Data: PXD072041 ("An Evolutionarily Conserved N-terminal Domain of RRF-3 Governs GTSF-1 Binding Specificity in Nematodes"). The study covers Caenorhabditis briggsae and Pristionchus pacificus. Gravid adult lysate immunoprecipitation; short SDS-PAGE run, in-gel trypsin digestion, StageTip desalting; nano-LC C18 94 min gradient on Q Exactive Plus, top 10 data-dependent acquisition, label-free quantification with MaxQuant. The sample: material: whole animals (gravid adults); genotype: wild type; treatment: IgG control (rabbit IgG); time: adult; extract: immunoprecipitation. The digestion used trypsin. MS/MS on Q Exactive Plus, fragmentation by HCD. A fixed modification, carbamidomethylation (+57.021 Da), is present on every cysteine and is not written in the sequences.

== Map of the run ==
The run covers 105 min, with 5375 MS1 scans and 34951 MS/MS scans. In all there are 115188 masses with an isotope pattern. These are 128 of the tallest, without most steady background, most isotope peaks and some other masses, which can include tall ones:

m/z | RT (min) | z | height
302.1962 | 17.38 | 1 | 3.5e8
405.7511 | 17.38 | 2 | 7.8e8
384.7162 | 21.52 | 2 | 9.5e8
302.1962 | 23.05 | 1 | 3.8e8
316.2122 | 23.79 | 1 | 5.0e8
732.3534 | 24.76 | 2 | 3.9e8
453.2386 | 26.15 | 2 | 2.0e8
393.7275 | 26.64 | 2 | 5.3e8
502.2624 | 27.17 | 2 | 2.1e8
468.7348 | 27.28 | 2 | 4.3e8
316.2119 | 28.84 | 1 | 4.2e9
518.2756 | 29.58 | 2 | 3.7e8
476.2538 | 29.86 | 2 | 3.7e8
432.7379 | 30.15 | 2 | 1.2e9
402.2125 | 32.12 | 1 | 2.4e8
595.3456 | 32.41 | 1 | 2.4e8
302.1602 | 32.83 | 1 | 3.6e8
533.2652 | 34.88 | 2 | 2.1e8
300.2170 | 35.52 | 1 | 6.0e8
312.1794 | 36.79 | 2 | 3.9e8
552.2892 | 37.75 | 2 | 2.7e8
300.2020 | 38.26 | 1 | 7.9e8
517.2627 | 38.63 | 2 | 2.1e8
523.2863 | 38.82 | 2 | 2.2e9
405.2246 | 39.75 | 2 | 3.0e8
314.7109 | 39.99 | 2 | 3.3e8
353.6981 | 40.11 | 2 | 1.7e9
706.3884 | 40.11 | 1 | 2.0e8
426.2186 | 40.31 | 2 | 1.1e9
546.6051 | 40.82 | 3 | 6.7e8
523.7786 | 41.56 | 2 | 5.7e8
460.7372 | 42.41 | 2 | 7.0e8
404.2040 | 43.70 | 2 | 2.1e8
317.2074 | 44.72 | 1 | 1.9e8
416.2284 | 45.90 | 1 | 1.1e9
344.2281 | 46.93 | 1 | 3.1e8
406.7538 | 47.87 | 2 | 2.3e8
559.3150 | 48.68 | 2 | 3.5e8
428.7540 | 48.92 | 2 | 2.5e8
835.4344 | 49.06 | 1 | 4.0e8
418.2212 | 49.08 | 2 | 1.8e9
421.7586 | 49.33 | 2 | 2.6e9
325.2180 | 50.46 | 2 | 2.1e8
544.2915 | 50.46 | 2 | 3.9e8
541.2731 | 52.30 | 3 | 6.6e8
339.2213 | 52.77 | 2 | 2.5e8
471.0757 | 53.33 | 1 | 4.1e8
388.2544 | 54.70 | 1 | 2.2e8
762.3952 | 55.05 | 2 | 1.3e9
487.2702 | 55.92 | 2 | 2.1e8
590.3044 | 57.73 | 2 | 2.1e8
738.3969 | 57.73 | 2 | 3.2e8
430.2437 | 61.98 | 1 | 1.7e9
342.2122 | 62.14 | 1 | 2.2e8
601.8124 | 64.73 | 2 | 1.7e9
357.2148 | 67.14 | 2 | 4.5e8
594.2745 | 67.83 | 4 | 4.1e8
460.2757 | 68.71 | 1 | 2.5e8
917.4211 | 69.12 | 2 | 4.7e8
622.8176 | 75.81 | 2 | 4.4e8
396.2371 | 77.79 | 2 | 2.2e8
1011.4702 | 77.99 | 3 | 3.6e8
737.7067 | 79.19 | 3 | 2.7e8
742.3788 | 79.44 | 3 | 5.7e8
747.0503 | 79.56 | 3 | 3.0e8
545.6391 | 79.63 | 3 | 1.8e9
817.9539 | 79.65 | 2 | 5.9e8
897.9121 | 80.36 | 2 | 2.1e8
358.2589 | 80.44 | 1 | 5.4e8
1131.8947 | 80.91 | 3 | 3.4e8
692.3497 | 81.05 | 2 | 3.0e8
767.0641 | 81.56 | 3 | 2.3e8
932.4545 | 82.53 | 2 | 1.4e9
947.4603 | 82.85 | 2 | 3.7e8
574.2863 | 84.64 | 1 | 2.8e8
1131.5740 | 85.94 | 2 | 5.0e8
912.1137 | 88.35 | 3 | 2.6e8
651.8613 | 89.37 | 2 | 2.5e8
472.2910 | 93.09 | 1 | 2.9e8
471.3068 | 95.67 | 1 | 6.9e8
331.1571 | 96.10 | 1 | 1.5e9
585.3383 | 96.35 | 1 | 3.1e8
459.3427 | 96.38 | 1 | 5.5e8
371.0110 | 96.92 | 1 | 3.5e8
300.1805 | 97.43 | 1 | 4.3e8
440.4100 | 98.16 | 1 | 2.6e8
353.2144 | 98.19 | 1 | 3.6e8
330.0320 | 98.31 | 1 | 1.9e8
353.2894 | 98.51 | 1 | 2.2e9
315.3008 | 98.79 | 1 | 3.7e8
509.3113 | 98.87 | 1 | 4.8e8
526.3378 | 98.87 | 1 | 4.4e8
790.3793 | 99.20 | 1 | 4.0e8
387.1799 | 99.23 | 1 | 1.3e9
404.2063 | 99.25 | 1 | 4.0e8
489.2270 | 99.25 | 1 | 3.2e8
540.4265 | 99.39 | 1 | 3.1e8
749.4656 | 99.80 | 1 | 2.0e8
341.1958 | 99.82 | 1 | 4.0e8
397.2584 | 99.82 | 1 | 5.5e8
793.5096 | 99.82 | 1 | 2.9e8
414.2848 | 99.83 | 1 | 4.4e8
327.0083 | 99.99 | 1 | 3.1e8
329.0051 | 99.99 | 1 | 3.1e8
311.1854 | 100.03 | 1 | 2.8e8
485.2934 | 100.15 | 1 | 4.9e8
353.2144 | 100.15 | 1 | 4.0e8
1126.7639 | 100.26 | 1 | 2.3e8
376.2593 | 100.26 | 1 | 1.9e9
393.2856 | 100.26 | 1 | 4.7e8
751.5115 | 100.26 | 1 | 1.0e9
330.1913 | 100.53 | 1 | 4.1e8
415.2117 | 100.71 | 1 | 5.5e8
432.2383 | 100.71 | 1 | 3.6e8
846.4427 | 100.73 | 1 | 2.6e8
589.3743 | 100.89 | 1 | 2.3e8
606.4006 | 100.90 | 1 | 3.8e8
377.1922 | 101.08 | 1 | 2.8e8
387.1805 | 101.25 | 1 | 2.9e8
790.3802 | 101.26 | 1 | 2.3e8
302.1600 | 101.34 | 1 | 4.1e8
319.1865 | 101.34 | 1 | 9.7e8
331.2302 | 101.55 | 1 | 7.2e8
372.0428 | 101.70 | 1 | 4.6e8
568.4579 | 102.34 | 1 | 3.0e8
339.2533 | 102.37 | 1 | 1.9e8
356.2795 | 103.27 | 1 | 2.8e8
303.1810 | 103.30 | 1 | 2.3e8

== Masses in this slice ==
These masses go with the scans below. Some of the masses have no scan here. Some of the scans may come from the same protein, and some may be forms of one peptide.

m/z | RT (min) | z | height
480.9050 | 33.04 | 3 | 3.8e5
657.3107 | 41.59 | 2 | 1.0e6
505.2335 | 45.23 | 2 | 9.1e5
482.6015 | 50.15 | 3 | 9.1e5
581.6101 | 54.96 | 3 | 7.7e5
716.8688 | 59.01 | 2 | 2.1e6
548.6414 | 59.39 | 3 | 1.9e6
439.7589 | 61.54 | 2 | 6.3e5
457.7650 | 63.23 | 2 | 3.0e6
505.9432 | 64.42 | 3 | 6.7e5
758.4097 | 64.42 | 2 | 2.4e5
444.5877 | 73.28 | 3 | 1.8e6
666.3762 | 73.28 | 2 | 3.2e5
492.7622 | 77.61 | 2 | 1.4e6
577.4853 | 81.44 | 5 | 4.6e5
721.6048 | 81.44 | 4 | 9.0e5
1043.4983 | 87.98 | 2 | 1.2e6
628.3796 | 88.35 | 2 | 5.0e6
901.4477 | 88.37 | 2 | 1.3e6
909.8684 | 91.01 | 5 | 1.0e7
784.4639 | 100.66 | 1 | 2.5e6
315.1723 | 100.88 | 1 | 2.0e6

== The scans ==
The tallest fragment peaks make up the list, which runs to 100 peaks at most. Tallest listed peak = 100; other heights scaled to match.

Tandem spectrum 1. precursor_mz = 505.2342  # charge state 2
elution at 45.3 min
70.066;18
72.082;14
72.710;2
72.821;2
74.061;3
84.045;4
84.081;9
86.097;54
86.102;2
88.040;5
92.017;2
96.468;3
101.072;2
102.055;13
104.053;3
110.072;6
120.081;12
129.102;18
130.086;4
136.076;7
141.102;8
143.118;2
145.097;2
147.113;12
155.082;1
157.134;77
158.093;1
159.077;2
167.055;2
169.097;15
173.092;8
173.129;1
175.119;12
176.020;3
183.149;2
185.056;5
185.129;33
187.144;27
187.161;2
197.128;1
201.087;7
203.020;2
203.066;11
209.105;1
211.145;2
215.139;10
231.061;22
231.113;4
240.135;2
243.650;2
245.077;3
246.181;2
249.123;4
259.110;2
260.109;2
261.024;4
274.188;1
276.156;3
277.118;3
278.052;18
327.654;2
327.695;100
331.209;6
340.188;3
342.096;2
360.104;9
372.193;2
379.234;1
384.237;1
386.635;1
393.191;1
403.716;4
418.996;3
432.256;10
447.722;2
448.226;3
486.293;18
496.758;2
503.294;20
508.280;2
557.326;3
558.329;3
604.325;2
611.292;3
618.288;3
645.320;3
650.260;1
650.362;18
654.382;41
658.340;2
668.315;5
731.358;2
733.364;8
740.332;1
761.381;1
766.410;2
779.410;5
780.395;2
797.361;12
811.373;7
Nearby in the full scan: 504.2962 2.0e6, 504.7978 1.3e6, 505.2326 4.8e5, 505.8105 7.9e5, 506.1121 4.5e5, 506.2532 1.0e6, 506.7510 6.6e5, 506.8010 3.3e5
Candidates, best first:
1. DDEFATGVR - almost certain, 99%
Labelled peaks: 175.119 = y1, 274.188 = y2, 331.209 = y3, 432.256 = y4, 503.294 = y5, 650.362 = y6, 779.410 = y7, 447.722 = y8^2, 231.061 = b2, 360.104 = b3, 158.093 = y1-17, 342.096 = b3-18, 88.040 = a1, 203.066 = a2, 72.082 = imm(V), 74.061 = imm(T), 84.045 = imm(E-18), 102.055 = imm(E), 120.081 = imm(F), 448.226 = y8^2 M+1

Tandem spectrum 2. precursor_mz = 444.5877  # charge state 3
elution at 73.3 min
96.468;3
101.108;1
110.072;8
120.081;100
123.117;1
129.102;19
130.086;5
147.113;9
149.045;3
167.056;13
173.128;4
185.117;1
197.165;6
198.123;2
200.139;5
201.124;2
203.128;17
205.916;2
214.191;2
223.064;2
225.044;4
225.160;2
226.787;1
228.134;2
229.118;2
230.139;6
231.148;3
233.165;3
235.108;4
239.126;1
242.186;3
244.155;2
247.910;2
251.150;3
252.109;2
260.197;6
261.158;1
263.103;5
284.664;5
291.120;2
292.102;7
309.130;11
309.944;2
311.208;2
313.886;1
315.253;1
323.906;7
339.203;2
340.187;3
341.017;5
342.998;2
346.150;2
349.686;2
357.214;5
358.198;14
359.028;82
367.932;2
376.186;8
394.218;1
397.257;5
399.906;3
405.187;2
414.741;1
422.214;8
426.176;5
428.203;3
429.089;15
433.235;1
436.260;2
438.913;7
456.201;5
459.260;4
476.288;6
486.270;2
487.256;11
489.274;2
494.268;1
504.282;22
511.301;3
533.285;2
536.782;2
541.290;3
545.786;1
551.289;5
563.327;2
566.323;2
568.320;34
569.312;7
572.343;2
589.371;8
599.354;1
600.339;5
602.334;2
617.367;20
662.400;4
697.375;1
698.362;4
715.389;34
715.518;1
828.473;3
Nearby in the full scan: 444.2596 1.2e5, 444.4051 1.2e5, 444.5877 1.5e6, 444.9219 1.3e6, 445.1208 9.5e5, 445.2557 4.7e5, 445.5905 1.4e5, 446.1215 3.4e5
Candidates, best first:
1. KLDFLFGNHIK - almost certain, 99%
Labelled peaks: 147.113 = y1, 260.197 = y2, 397.257 = y3, 511.301 = y4, 568.320 = y5, 284.664 = y5^2, 715.389 = y6, 358.198 = y6^2, 828.473 = y7, 414.741 = y7^2, 545.786 = y9^2, 602.334 = y10^2, 242.186 = b2, 357.214 = b3, 504.282 = b4, 617.367 = b5, 536.782 = b9^2, 129.102 = y1-18, 130.086 = y1-17, 494.268 = y4-17, 551.289 = y5-17, 698.362 = y6-17, 349.686 = y6-17^2, 225.160 = b2-17, 339.203 = b3-18, 340.187 = b3-17, 486.270 = b4-18, 487.256 = b4-17, 599.354 = b5-18, 600.339 = b5-17, 101.108 = a1, 214.191 = a2, 476.288 = a4, 589.371 = a5, 438.913 = p-17^3, 201.124 = int LD-28, 229.118 = int LD, 233.165 = int FL-28, 235.108 = int DF-28, 251.150 = int HI, 252.109 = int NH, 261.158 = int FL, 263.103 = int DF, 309.130 = int GNH, 376.186 = int LDF, 422.214 = int GNHI, 456.201 = int FGNH, 489.274 = int LDFL, 110.072 = imm(H), 120.081 = imm(F)

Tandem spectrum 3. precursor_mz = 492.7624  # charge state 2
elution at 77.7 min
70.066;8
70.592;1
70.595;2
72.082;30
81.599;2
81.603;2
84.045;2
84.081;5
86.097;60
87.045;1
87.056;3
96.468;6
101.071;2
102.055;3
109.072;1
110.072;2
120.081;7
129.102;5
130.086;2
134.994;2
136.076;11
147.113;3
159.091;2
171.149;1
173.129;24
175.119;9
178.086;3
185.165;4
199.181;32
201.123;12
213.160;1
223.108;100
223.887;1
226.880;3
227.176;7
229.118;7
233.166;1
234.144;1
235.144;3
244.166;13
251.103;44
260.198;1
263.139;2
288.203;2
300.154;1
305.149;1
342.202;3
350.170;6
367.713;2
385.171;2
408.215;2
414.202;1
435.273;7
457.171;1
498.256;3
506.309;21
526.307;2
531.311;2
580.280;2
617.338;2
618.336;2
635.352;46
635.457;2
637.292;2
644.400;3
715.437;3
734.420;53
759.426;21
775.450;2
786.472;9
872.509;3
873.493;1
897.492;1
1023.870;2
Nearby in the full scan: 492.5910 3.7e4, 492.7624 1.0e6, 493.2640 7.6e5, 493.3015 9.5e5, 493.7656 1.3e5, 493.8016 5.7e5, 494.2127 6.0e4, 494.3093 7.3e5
Candidates, best first:
1. SYVEAFLR - almost certain, 99%
Labelled peaks: 175.119 = y1, 288.203 = y2, 435.273 = y3, 506.309 = y4, 635.352 = y5, 734.420 = y6, 367.713 = y6^2, 897.492 = y7, 251.103 = b2, 350.170 = b3, 617.338 = y5-18, 223.108 = a2, 201.123 = int VE-28, 229.118 = int VE, 235.144 = int YV-28, 263.139 = int YV, 300.154 = int VEA, 72.082 = imm(V), 84.045 = imm(E-18), 86.097 = imm(L/I), 102.055 = imm(E), 120.081 = imm(F), 136.076 = imm(Y)

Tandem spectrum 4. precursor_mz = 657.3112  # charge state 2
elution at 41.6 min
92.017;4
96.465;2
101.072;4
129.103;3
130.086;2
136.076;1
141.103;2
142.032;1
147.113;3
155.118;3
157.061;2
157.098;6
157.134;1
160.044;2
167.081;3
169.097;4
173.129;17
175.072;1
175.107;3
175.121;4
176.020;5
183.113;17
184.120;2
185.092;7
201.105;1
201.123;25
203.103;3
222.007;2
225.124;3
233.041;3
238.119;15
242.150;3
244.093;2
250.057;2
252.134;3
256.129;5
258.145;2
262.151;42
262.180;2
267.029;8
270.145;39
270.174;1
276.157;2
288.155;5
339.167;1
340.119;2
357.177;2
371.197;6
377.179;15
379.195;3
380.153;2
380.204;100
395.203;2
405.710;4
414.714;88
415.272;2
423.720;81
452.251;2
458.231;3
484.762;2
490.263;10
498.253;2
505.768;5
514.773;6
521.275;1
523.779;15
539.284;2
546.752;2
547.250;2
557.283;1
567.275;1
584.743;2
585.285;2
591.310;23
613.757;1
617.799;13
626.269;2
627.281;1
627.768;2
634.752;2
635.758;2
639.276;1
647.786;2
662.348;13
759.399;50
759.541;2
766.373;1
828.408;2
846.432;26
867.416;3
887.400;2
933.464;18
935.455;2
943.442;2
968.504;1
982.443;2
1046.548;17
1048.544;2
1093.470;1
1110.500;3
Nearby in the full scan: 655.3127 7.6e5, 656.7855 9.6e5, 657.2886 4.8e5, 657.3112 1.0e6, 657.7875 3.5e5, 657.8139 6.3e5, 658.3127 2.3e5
Candidates, best first: none found

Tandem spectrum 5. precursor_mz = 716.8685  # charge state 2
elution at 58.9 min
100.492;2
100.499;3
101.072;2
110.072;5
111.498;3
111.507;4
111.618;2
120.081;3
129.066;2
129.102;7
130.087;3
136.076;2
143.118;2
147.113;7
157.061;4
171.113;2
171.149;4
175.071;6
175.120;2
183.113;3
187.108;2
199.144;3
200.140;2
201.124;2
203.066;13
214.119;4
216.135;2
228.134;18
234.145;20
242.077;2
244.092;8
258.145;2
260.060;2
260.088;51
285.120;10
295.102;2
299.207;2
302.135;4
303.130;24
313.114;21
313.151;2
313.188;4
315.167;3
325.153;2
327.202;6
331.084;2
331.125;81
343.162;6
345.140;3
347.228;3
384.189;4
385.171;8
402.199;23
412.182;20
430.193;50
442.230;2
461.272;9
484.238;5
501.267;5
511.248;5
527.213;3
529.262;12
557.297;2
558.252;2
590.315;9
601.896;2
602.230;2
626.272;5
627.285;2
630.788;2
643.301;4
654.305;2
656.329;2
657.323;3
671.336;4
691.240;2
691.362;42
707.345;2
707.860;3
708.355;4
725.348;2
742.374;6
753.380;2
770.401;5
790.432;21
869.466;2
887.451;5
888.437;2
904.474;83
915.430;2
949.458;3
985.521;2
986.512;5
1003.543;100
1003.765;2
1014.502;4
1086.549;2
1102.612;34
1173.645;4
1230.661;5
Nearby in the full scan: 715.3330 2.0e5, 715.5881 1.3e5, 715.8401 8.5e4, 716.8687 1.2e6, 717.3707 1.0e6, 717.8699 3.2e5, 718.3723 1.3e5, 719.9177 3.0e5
Candidates, best first:
1. SDGAVVNVTENISK - almost certain, 99%
Labelled peaks: 147.113 = y1, 234.145 = y2, 347.228 = y3, 461.272 = y4, 590.315 = y5, 691.362 = y6, 790.432 = y7, 904.474 = y8, 1003.543 = y9, 1102.612 = y10, 1173.645 = y11, 1230.661 = y12, 203.066 = b2, 260.088 = b3, 331.125 = b4, 430.193 = b5, 529.262 = b6, 643.301 = b7, 742.374 = b8, 129.102 = y1-18, 130.087 = y1-17, 216.135 = y2-18, 887.451 = y8-17, 986.512 = y9-17, 242.077 = b3-18, 313.114 = b4-18, 412.182 = b5-18, 511.248 = b6-18, 626.272 = b7-17, 725.348 = b8-17, 175.071 = a2, 303.130 = a4, 402.199 = a5, 501.267 = a6, 707.860 = p-18^2, 708.355 = p-17^2, 101.072 = int GA-28, 129.066 = int GA, 143.118 = int AV-28, 171.113 = int AV, 171.149 = int VV-28, 183.113 = int VT-18, 199.144 = int VV, 200.140 = int NI-28, 201.124 = int VT, 214.119 = int VN, 228.134 = int NI, 244.092 = int EN, 313.188 = int VVN, 315.167 = int NVT, 327.202 = int GAVV, 343.162 = int DGAV, 345.140 = int TEN

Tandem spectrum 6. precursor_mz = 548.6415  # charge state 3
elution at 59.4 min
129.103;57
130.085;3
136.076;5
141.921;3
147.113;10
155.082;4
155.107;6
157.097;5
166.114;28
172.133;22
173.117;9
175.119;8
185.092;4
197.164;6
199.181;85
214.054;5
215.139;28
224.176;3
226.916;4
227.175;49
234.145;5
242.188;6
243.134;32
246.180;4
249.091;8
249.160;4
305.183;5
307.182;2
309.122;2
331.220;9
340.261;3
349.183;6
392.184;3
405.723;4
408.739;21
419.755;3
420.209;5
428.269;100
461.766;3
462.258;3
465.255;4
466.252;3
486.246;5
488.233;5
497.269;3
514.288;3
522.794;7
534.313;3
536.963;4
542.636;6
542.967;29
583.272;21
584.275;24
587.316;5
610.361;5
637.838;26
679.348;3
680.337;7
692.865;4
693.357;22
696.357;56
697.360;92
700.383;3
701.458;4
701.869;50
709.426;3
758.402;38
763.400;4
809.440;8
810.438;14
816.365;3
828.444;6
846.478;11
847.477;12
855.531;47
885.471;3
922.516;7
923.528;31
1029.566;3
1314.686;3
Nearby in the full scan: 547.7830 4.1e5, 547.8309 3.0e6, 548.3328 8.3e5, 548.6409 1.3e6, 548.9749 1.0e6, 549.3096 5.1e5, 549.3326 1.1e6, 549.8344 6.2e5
Candidates, best first:
1. KLQTEIDTVIGDRR - almost certain, 99%
Labelled peaks: 175.119 = y1, 331.220 = y2, 166.114 = y2^2, 408.739 = y7^2, 466.252 = y8^2, 522.794 = y9^2, 587.316 = y10^2, 637.838 = y11^2, 701.869 = y12^2, 758.402 = y13^2, 242.188 = b2, 828.444 = b7, 465.255 = b8^2, 486.246 = y4-17, 243.134 = y4-18^2, 692.865 = y12-18^2, 693.357 = y12-17^2, 224.176 = b2-18, 810.438 = b7-18, 405.723 = b7-18^2, 542.636 = p-18^3, 542.967 = p-17^3

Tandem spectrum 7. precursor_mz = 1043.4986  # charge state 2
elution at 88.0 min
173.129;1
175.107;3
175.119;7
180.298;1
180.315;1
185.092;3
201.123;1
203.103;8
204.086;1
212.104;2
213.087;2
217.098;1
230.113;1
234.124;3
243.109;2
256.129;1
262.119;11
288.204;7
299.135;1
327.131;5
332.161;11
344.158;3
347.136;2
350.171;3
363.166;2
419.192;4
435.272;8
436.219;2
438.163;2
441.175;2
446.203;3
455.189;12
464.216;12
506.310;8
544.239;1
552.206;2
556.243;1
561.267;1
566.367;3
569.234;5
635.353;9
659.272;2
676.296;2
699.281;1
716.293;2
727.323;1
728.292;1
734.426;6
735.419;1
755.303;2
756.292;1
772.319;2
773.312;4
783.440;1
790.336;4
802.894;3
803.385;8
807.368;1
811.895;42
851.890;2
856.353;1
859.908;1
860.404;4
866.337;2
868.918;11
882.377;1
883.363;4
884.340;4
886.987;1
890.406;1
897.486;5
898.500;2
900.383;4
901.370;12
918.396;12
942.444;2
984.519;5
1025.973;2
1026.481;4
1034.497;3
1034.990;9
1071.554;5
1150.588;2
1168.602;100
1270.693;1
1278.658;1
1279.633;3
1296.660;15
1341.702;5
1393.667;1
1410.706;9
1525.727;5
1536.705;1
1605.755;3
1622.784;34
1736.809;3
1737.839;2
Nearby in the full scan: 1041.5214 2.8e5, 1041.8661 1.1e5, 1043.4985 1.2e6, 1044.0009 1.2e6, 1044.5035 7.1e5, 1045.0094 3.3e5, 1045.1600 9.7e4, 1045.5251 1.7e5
Against scan 3, the neutral mass is about 1101.47 Da heavier. Shared peaks include that scan's y1, y2, y3, y4, y5, y6 and y7.
Candidates, best first:
1. TTFNPDNQPSSYVEAFLR - almost certain, 99%
Labelled peaks: 175.119 = y1, 288.204 = y2, 435.272 = y3, 506.310 = y4, 635.353 = y5, 734.426 = y6, 897.486 = y7, 984.519 = y8, 1071.554 = y9, 1168.602 = y10, 1296.660 = y11, 1410.706 = y12, 1525.727 = y13, 1622.784 = y14, 811.895 = y14^2, 868.918 = y15^2, 942.444 = y16^2, 203.103 = b2, 350.171 = b3, 464.216 = b4, 561.267 = b5, 676.296 = b6, 790.336 = b7, 918.396 = b8, 1150.588 = y10-18, 1278.658 = y11-18, 1279.633 = y11-17, 1393.667 = y12-17, 1605.755 = y14-17, 802.894 = y14-18^2, 803.385 = y14-17^2, 859.908 = y15-18^2, 860.404 = y15-17^2, 185.092 = b2-18, 332.161 = b3-18, 446.203 = b4-18, 544.239 = b5-17, 659.272 = b6-17, 773.312 = b7-17, 900.383 = b8-18, 901.370 = b8-17, 175.107 = a2, 436.219 = a4, 890.406 = a8, 1034.497 = p-18^2, 1034.990 = p-17^2, 212.104 = int NP, 213.087 = int PD, 234.124 = int FN-28, 243.109 = int NQ, 262.119 = int FN, 327.131 = int NPD, 363.166 = int TFN, 441.175 = int NPDN, 455.189 = int PDNQ

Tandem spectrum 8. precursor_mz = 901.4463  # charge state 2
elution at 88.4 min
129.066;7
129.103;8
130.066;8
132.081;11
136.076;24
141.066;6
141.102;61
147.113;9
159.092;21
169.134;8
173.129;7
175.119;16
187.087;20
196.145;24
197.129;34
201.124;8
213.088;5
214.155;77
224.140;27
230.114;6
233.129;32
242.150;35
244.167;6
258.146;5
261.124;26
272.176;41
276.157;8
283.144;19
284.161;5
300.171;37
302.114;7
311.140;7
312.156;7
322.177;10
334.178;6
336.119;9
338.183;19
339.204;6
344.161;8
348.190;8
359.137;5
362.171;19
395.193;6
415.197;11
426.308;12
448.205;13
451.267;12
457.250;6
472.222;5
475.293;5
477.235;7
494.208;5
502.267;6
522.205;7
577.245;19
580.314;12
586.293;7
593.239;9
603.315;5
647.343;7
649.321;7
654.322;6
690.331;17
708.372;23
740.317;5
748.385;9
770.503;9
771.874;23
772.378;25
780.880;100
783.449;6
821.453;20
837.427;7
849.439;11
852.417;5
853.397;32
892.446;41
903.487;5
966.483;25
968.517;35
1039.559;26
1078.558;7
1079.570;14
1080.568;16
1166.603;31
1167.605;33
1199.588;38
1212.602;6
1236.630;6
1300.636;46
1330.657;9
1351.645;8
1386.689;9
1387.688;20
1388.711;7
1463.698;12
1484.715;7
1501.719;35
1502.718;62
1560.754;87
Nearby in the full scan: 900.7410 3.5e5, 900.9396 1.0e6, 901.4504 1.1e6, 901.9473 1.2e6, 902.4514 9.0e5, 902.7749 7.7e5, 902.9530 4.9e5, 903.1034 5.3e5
Candidates, best first:
1. QLPYTCAFLQEIYR - highly likely, 90%
Labelled peaks: 175.119 = y1, 338.183 = y2, 451.267 = y3, 580.314 = y4, 708.372 = y5, 821.453 = y6, 968.517 = y7, 1039.559 = y8, 1199.588 = y9, 1300.636 = y10, 1463.698 = y11, 1560.754 = y12, 780.880 = y12^2, 837.427 = y13^2, 242.150 = b2, 339.204 = b3, 502.267 = b4, 603.315 = b5, 1351.645 = b11, 771.874 = y12-18^2, 224.140 = b2-18, 322.177 = b3-17, 586.293 = b5-17, 214.155 = a2, 892.446 = p-18^2, 233.129 = int PY-28, 261.124 = int PY, 344.161 = int PYT-18, 362.171 = int PYT, 522.205 = int PYTC, 593.239 = int PYTCA, 136.076 = imm(Y), 772.378 = y12-18^2 M+1

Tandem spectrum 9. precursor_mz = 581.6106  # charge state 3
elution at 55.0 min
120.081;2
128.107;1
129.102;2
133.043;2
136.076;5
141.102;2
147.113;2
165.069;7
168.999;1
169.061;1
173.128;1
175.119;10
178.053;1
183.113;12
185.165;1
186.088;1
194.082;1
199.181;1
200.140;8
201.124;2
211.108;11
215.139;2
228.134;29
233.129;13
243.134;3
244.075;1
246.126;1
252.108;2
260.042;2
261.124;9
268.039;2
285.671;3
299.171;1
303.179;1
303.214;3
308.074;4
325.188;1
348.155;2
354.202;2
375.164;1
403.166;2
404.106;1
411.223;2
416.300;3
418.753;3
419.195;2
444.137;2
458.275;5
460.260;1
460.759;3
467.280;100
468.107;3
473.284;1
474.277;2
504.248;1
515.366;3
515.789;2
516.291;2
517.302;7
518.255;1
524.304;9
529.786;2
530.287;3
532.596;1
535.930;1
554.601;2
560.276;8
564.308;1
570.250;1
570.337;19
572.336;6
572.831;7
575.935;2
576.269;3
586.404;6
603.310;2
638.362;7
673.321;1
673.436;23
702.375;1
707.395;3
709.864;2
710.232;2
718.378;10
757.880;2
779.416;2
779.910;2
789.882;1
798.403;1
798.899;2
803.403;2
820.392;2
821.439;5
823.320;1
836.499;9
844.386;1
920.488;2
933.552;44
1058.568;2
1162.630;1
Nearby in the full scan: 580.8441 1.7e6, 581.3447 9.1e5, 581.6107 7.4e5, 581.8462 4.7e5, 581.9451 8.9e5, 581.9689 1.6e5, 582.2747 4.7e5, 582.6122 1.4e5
Candidates, best first:
1. M(ox)CCLELVNHPAVQR - almost certain, 99%
Labelled peaks: 175.119 = y1, 303.179 = y2, 473.284 = y4, 570.337 = y5, 285.671 = y5^2, 707.395 = y6, 354.202 = y6^2, 821.439 = y7, 411.223 = y7^2, 460.759 = y8^2, 517.302 = y9^2, 1162.630 = y10, 638.362 = y11^2, 718.378 = y12^2, 532.596 = y13^3, 308.074 = b2, 468.107 = b3, 710.232 = b5, 823.320 = b6, 709.864 = y12-17^2, 789.882 = y13-17^2, 244.075 = b2-64, 404.106 = b3-64, 560.276 = p-64^3, 575.935 = p-17^3, 133.043 = imm(C(cam)), 576.269 = p-17^3 M+1

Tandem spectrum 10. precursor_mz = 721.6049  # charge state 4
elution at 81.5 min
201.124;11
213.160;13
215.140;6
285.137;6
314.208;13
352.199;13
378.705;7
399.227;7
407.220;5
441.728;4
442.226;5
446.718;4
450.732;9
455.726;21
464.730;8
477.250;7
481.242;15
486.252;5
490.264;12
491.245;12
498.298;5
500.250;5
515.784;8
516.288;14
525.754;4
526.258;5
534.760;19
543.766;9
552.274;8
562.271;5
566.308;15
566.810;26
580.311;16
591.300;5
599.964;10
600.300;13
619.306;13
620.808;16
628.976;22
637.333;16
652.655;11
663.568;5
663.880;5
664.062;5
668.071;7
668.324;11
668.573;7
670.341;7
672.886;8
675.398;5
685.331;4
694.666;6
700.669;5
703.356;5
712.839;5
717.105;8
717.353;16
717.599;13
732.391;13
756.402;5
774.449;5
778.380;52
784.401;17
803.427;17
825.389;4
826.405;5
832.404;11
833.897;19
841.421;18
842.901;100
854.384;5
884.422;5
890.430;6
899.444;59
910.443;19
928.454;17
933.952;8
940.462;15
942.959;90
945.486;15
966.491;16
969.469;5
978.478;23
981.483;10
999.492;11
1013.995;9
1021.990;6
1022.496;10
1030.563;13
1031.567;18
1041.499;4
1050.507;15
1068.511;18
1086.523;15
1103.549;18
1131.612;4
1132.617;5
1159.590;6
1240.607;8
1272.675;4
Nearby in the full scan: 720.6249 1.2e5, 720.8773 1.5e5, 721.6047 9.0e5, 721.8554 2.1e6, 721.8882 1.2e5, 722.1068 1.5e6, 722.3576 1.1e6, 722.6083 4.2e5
Candidates, best first:
1. TLHEVGFGSASLEDTVHHYALETVDR - almost certain, 99%
Labelled peaks: 490.264 = y4, 619.306 = y5, 732.391 = y6, 803.427 = y7, 966.491 = y8, 1103.549 = y9, 552.274 = y9^2, 1240.607 = y10, 620.808 = y10^2, 670.341 = y11^2, 778.380 = y13^2, 842.901 = y14^2, 562.271 = y14^3, 899.444 = y15^2, 599.964 = y15^3, 942.959 = y16^2, 628.976 = y16^3, 978.478 = y17^2, 652.655 = y17^3, 1021.990 = y18^2, 1050.507 = y19^2, 700.669 = y19^3, 890.430 = y24^3, 668.071 = y24^4, 215.140 = b2, 352.199 = b3, 481.242 = b4, 580.311 = b5, 637.333 = b6, 784.401 = b7, 841.421 = b8, 928.454 = b9, 464.730 = b9^2, 999.492 = b10, 500.250 = b10^2, 1086.523 = b11, 543.766 = b11^2, 832.404 = b23^3, 833.897 = y14-18^2, 933.952 = y16-18^2, 969.469 = y17-18^2, 1041.499 = y19-18^2, 910.443 = b9-18, 455.726 = b9-18^2, 981.483 = b10-18, 491.245 = b10-18^2, 1068.511 = b11-18, 534.760 = b11-18^2, 591.300 = b12-18^2, 756.402 = a7, 717.105 = p-18^4, 717.353 = p-17^4, 201.124 = int SL, 600.300 = y15^3 M+1, 668.324 = y24^4 M+1, 668.573 = y24^4 M+2, 717.599 = p-17^4 M+1, 1022.496 = y18^2 M+1

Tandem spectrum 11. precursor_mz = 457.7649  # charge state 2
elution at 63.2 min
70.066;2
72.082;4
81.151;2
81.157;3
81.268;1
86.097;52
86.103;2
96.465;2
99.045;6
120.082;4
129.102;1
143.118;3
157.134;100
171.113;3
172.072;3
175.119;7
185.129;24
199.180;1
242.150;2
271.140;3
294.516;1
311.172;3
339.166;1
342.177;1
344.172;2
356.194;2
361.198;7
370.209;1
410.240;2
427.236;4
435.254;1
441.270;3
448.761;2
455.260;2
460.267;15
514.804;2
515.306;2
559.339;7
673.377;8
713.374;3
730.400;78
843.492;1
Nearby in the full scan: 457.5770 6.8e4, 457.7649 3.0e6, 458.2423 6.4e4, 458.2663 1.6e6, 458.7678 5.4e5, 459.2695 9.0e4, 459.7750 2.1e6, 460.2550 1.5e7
Candidates, best first:
1. AIGNVVWR - almost certain, 99%
Labelled peaks: 175.119 = y1, 361.198 = y2, 460.267 = y3, 559.339 = y4, 673.377 = y5, 730.400 = y6, 843.492 = y7, 185.129 = b2, 242.150 = b3, 356.194 = b4, 455.260 = b5, 344.172 = y2-17, 713.374 = y6-17, 339.166 = b4-17, 157.134 = a2, 448.761 = p-18^2, 143.118 = int IG-28, 171.113 = int IG, 172.072 = int GN, 271.140 = int GNV, 370.209 = int GNVV, 72.082 = imm(V), 86.097 = imm(L/I)

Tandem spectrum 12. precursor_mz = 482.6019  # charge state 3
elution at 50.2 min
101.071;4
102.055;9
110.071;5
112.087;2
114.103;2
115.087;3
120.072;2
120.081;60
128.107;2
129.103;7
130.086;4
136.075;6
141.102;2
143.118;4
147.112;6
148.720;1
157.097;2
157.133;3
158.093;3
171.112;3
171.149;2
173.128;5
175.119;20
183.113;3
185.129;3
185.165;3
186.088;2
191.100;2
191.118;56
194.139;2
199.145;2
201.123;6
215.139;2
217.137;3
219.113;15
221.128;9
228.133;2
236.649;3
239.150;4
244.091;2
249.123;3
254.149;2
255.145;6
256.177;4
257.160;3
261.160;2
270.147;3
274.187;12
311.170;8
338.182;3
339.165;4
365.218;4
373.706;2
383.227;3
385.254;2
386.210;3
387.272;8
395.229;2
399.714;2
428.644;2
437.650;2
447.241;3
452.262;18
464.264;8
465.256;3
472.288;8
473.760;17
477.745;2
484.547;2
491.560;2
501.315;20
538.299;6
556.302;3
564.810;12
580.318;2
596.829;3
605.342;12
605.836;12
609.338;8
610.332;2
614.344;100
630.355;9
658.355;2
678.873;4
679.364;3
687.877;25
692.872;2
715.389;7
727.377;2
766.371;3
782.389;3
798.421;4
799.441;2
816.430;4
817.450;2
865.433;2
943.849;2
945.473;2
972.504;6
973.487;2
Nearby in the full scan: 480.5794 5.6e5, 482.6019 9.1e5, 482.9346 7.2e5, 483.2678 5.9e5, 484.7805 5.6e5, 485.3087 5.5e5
Candidates, best first:
1. AFVRPSGTENIVR - almost certain, 99%
Labelled peaks: 175.119 = y1, 274.187 = y2, 387.272 = y3, 194.139 = y3^2, 501.315 = y4, 630.355 = y5, 972.504 = y9, 564.810 = y10^2, 614.344 = y11^2, 687.877 = y12^2, 219.113 = b2, 715.389 = b7, 816.430 = b8, 945.473 = b9, 158.093 = y1-17, 256.177 = y2-18, 257.160 = y2-17, 556.302 = y10-17^2, 605.342 = y11-18^2, 605.836 = y11-17^2, 678.873 = y12-18^2, 679.364 = y12-17^2, 798.421 = b8-18, 399.714 = b8-18^2, 191.118 = a2, 228.133 = int NI, 244.091 = int EN, 102.055 = imm(E), 112.087 = imm(R-17), 120.081 = imm(F)

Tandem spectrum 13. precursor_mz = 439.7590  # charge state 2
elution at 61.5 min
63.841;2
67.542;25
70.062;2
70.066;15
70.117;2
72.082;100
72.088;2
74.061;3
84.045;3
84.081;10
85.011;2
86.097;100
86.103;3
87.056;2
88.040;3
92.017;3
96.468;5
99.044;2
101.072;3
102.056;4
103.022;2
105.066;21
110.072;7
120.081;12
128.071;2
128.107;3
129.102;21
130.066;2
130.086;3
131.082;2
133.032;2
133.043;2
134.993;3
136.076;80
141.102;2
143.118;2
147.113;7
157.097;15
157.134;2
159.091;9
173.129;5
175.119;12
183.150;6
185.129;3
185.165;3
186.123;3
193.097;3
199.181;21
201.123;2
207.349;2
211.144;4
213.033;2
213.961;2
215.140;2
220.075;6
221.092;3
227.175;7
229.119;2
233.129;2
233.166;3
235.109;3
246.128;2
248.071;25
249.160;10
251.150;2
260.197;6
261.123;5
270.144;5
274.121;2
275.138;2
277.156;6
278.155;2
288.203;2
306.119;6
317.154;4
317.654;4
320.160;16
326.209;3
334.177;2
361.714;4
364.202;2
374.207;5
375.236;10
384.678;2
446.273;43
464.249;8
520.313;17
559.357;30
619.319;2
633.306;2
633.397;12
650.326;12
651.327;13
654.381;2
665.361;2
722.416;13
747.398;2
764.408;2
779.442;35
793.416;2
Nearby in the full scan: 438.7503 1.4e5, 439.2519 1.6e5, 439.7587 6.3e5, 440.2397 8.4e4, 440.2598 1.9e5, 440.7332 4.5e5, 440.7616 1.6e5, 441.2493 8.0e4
Candidates, best first:
1. VGYLASLR - almost certain, 99%
Labelled peaks: 175.119 = y1, 288.203 = y2, 375.236 = y3, 446.273 = y4, 559.357 = y5, 722.416 = y6, 361.714 = y6^2, 779.442 = y7, 157.097 = b2, 320.160 = b3, 129.102 = a2, 157.134 = int LA-28, 173.129 = int SL-28, 185.129 = int LA, 193.097 = int GY-28, 201.123 = int SL, 221.092 = int GY, 249.160 = int YL-28, 277.156 = int YL, 334.177 = int GYL, 72.082 = imm(V), 86.097 = imm(L/I), 136.076 = imm(Y)

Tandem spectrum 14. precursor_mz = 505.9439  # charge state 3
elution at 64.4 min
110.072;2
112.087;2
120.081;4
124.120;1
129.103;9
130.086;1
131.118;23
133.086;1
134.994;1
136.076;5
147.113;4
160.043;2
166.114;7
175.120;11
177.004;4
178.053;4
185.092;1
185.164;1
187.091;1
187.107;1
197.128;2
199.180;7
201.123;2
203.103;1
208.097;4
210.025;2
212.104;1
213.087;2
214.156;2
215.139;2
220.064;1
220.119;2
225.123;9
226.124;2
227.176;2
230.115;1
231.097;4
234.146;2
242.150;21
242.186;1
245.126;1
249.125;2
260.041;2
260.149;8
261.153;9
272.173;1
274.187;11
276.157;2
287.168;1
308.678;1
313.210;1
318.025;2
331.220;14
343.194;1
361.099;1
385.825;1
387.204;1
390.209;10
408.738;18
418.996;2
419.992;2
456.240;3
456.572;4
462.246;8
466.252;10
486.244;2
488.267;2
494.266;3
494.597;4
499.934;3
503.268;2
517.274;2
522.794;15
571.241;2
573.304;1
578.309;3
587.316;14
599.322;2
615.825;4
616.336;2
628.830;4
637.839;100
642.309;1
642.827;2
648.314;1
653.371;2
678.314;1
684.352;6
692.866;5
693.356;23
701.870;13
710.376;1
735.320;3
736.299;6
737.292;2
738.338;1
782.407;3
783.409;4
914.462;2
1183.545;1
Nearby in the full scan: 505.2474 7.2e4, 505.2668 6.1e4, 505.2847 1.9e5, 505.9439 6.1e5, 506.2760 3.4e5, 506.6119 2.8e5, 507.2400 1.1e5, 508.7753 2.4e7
Relative to scan 6, this peptide measures about 128.09 Da lighter. The peaks in common include scan 6's y2, y2^2, y7^2, y8^2, y9^2, y10^2, y11^2 and y12^2.
Candidates, best first:
1. LQTEIDTVIGDRR - almost certain, 99%
Labelled peaks: 175.120 = y1, 331.220 = y2, 166.114 = y2^2, 503.268 = y4, 308.678 = y5^2, 408.738 = y7^2, 466.252 = y8^2, 522.794 = y9^2, 587.316 = y10^2, 637.839 = y11^2, 701.870 = y12^2, 242.150 = b2, 343.194 = b3, 313.210 = y2-18, 486.244 = y4-17, 599.322 = y5-17, 914.462 = y8-17, 578.309 = y10-18^2, 628.830 = y11-18^2, 692.866 = y12-18^2, 693.356 = y12-17^2, 225.123 = b2-17, 214.156 = a2, 201.123 = int TV, 203.103 = int TE-28, 212.104 = int QT-18, 213.087 = int TE-18, 230.115 = int QT, 231.097 = int TE, 112.087 = imm(R-17)

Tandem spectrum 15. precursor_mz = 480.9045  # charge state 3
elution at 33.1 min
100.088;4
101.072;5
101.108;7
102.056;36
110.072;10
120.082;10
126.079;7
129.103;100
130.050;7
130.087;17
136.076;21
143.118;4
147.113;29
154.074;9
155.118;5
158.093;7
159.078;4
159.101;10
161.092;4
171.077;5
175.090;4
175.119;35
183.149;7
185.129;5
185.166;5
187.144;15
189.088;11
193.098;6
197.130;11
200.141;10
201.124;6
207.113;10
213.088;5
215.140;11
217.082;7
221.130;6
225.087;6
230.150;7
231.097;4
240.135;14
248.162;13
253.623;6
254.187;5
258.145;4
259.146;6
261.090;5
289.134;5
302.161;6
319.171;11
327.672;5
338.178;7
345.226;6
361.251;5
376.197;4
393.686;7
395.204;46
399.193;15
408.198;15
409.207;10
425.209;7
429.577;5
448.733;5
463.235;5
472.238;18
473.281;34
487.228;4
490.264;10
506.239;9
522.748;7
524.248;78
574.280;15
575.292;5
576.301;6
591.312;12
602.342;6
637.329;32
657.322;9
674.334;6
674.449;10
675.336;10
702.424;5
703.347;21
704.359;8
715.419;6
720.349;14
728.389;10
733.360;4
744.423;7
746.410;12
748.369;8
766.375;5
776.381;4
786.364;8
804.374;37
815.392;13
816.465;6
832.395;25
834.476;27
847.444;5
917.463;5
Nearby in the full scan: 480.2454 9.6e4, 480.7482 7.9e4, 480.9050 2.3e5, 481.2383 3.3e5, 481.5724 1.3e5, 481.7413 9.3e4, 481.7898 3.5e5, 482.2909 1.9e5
Candidates, best first:
1. KTTQDTEIEGYR - almost certain, 99%
Labelled peaks: 175.119 = y1, 338.178 = y2, 395.204 = y3, 524.248 = y4, 637.329 = y5, 319.171 = y5^2, 766.375 = y6, 230.150 = b2, 574.280 = b5, 675.336 = b6, 804.374 = b7, 917.463 = b8, 158.093 = y1-17, 506.239 = y4-18, 253.623 = y4-18^2, 748.369 = y6-18, 425.209 = y7-18^2, 221.130 = b4-18^2, 657.322 = b6-18, 786.364 = b7-18, 393.686 = b7-18^2, 101.108 = a1, 776.381 = a7, 101.072 = imm(Q), 102.056 = imm(E), 136.076 = imm(Y)

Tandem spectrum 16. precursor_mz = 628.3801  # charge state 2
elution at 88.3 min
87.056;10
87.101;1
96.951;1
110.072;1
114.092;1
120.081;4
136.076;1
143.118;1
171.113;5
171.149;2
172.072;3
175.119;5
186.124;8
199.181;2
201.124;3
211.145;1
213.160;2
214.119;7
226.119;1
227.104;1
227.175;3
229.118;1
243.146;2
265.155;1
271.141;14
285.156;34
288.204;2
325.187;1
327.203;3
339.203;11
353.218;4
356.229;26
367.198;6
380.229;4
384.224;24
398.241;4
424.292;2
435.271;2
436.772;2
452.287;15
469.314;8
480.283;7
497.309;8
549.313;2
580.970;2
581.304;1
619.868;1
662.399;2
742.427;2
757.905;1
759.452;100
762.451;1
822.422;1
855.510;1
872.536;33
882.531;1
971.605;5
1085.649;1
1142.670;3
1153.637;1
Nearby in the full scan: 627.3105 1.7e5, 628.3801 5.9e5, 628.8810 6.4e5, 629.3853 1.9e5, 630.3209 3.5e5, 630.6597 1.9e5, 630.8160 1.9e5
Candidates, best first:
1. LGNVLPINFLR - almost certain, 99%
Labelled peaks: 175.119 = y1, 288.204 = y2, 435.271 = y3, 549.313 = y4, 662.399 = y5, 759.452 = y6, 380.229 = y6^2, 872.536 = y7, 436.772 = y7^2, 971.605 = y8, 1085.649 = y9, 1142.670 = y10, 171.113 = b2, 285.156 = b3, 384.224 = b4, 497.309 = b5, 742.427 = y6-17, 855.510 = y7-17, 367.198 = b4-17, 480.283 = b5-17, 143.118 = a2, 356.229 = a4, 469.314 = a5, 619.868 = p-17^2, 172.072 = int GN, 186.124 = int NV-28, 211.145 = int LP, 213.160 = int VL, 214.119 = int NV, 271.141 = int GNV, 325.187 = int PIN, 327.203 = int NVL, 87.056 = imm(N), 120.081 = imm(F)

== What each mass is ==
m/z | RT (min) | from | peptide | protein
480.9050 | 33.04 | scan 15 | KTTQDTEIEGYR | a variant or close relative of Cytochrome P450 (A0A2A6BLK1)
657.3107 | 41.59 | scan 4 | unknown | -
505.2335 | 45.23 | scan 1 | DDEFATGVR | phosphoacetylglucosamine mutase (A0A2A6CLX3)
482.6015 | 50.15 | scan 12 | AFVRPSGTENIVR | phosphoacetylglucosamine mutase (A0A2A6CLX3)
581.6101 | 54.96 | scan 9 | M(ox)CCLELVNHPAVQR | Cytochrome P450 (A0A2A6BLK1)
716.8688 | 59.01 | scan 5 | SDGAVVNVTENISK | Cytochrome P450 (A0A2A6BLK1)
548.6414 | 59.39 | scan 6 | KLQTEIDTVIGDRR | Cytochrome P450 (A0A2A6BLK1)
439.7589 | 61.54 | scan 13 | VGYLASLR | phosphoacetylglucosamine mutase (A0A2A6CLX3)
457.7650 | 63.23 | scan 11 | AIGNVVWR | Cytochrome P450 (A0A2A6BLK1)
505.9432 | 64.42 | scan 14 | LQTEIDTVIGDRR | Cytochrome P450 (A0A2A6BLK1)
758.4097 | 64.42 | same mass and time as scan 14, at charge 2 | LQTEIDTVIGDRR | Cytochrome P450 (A0A2A6BLK1)
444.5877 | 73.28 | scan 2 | KLDFLFGNHIK | Cytochrome P450 (A0A2A6BLK1)
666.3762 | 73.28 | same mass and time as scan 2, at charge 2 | KLDFLFGNHIK | Cytochrome P450 (A0A2A6BLK1)
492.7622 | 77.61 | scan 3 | SYVEAFLR | Cytochrome P450 (A0A2A6BLK1)
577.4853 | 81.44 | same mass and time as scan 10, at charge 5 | TLHEVGFGSASLEDTVHHYALETVDR | Cytochrome P450 (A0A2A6BLK1)
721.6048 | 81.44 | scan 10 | TLHEVGFGSASLEDTVHHYALETVDR | Cytochrome P450 (A0A2A6BLK1)
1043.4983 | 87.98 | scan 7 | TTFNPDNQPSSYVEAFLR | Cytochrome P450 (A0A2A6BLK1)
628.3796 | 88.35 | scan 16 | LGNVLPINFLR | Cytochrome P450 (A0A2A6BLK1)
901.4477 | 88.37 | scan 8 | QLPYTCAFLQEIYR | Cytochrome P450 (A0A2A6BLK1)
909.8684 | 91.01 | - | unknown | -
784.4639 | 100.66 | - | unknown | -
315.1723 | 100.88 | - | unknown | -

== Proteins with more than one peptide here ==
- Scans 1, 12 and 13: 3 peptides of phosphoacetylglucosamine mutase (WBGene00100411, A0A2A6CLX3, Pristionchus pacificus). These scans cover residues 652-659, 709-717 and 1098-1110 of its 1137 residues.
- Scans 2, 3, 5, 6, 7, 8, 9, 10, 11, 14, 15 and 16: 12 peptides of Cytochrome P450 (WBGene00115644, A0A2A6BLK1, Pristionchus pacificus) or of its close relatives.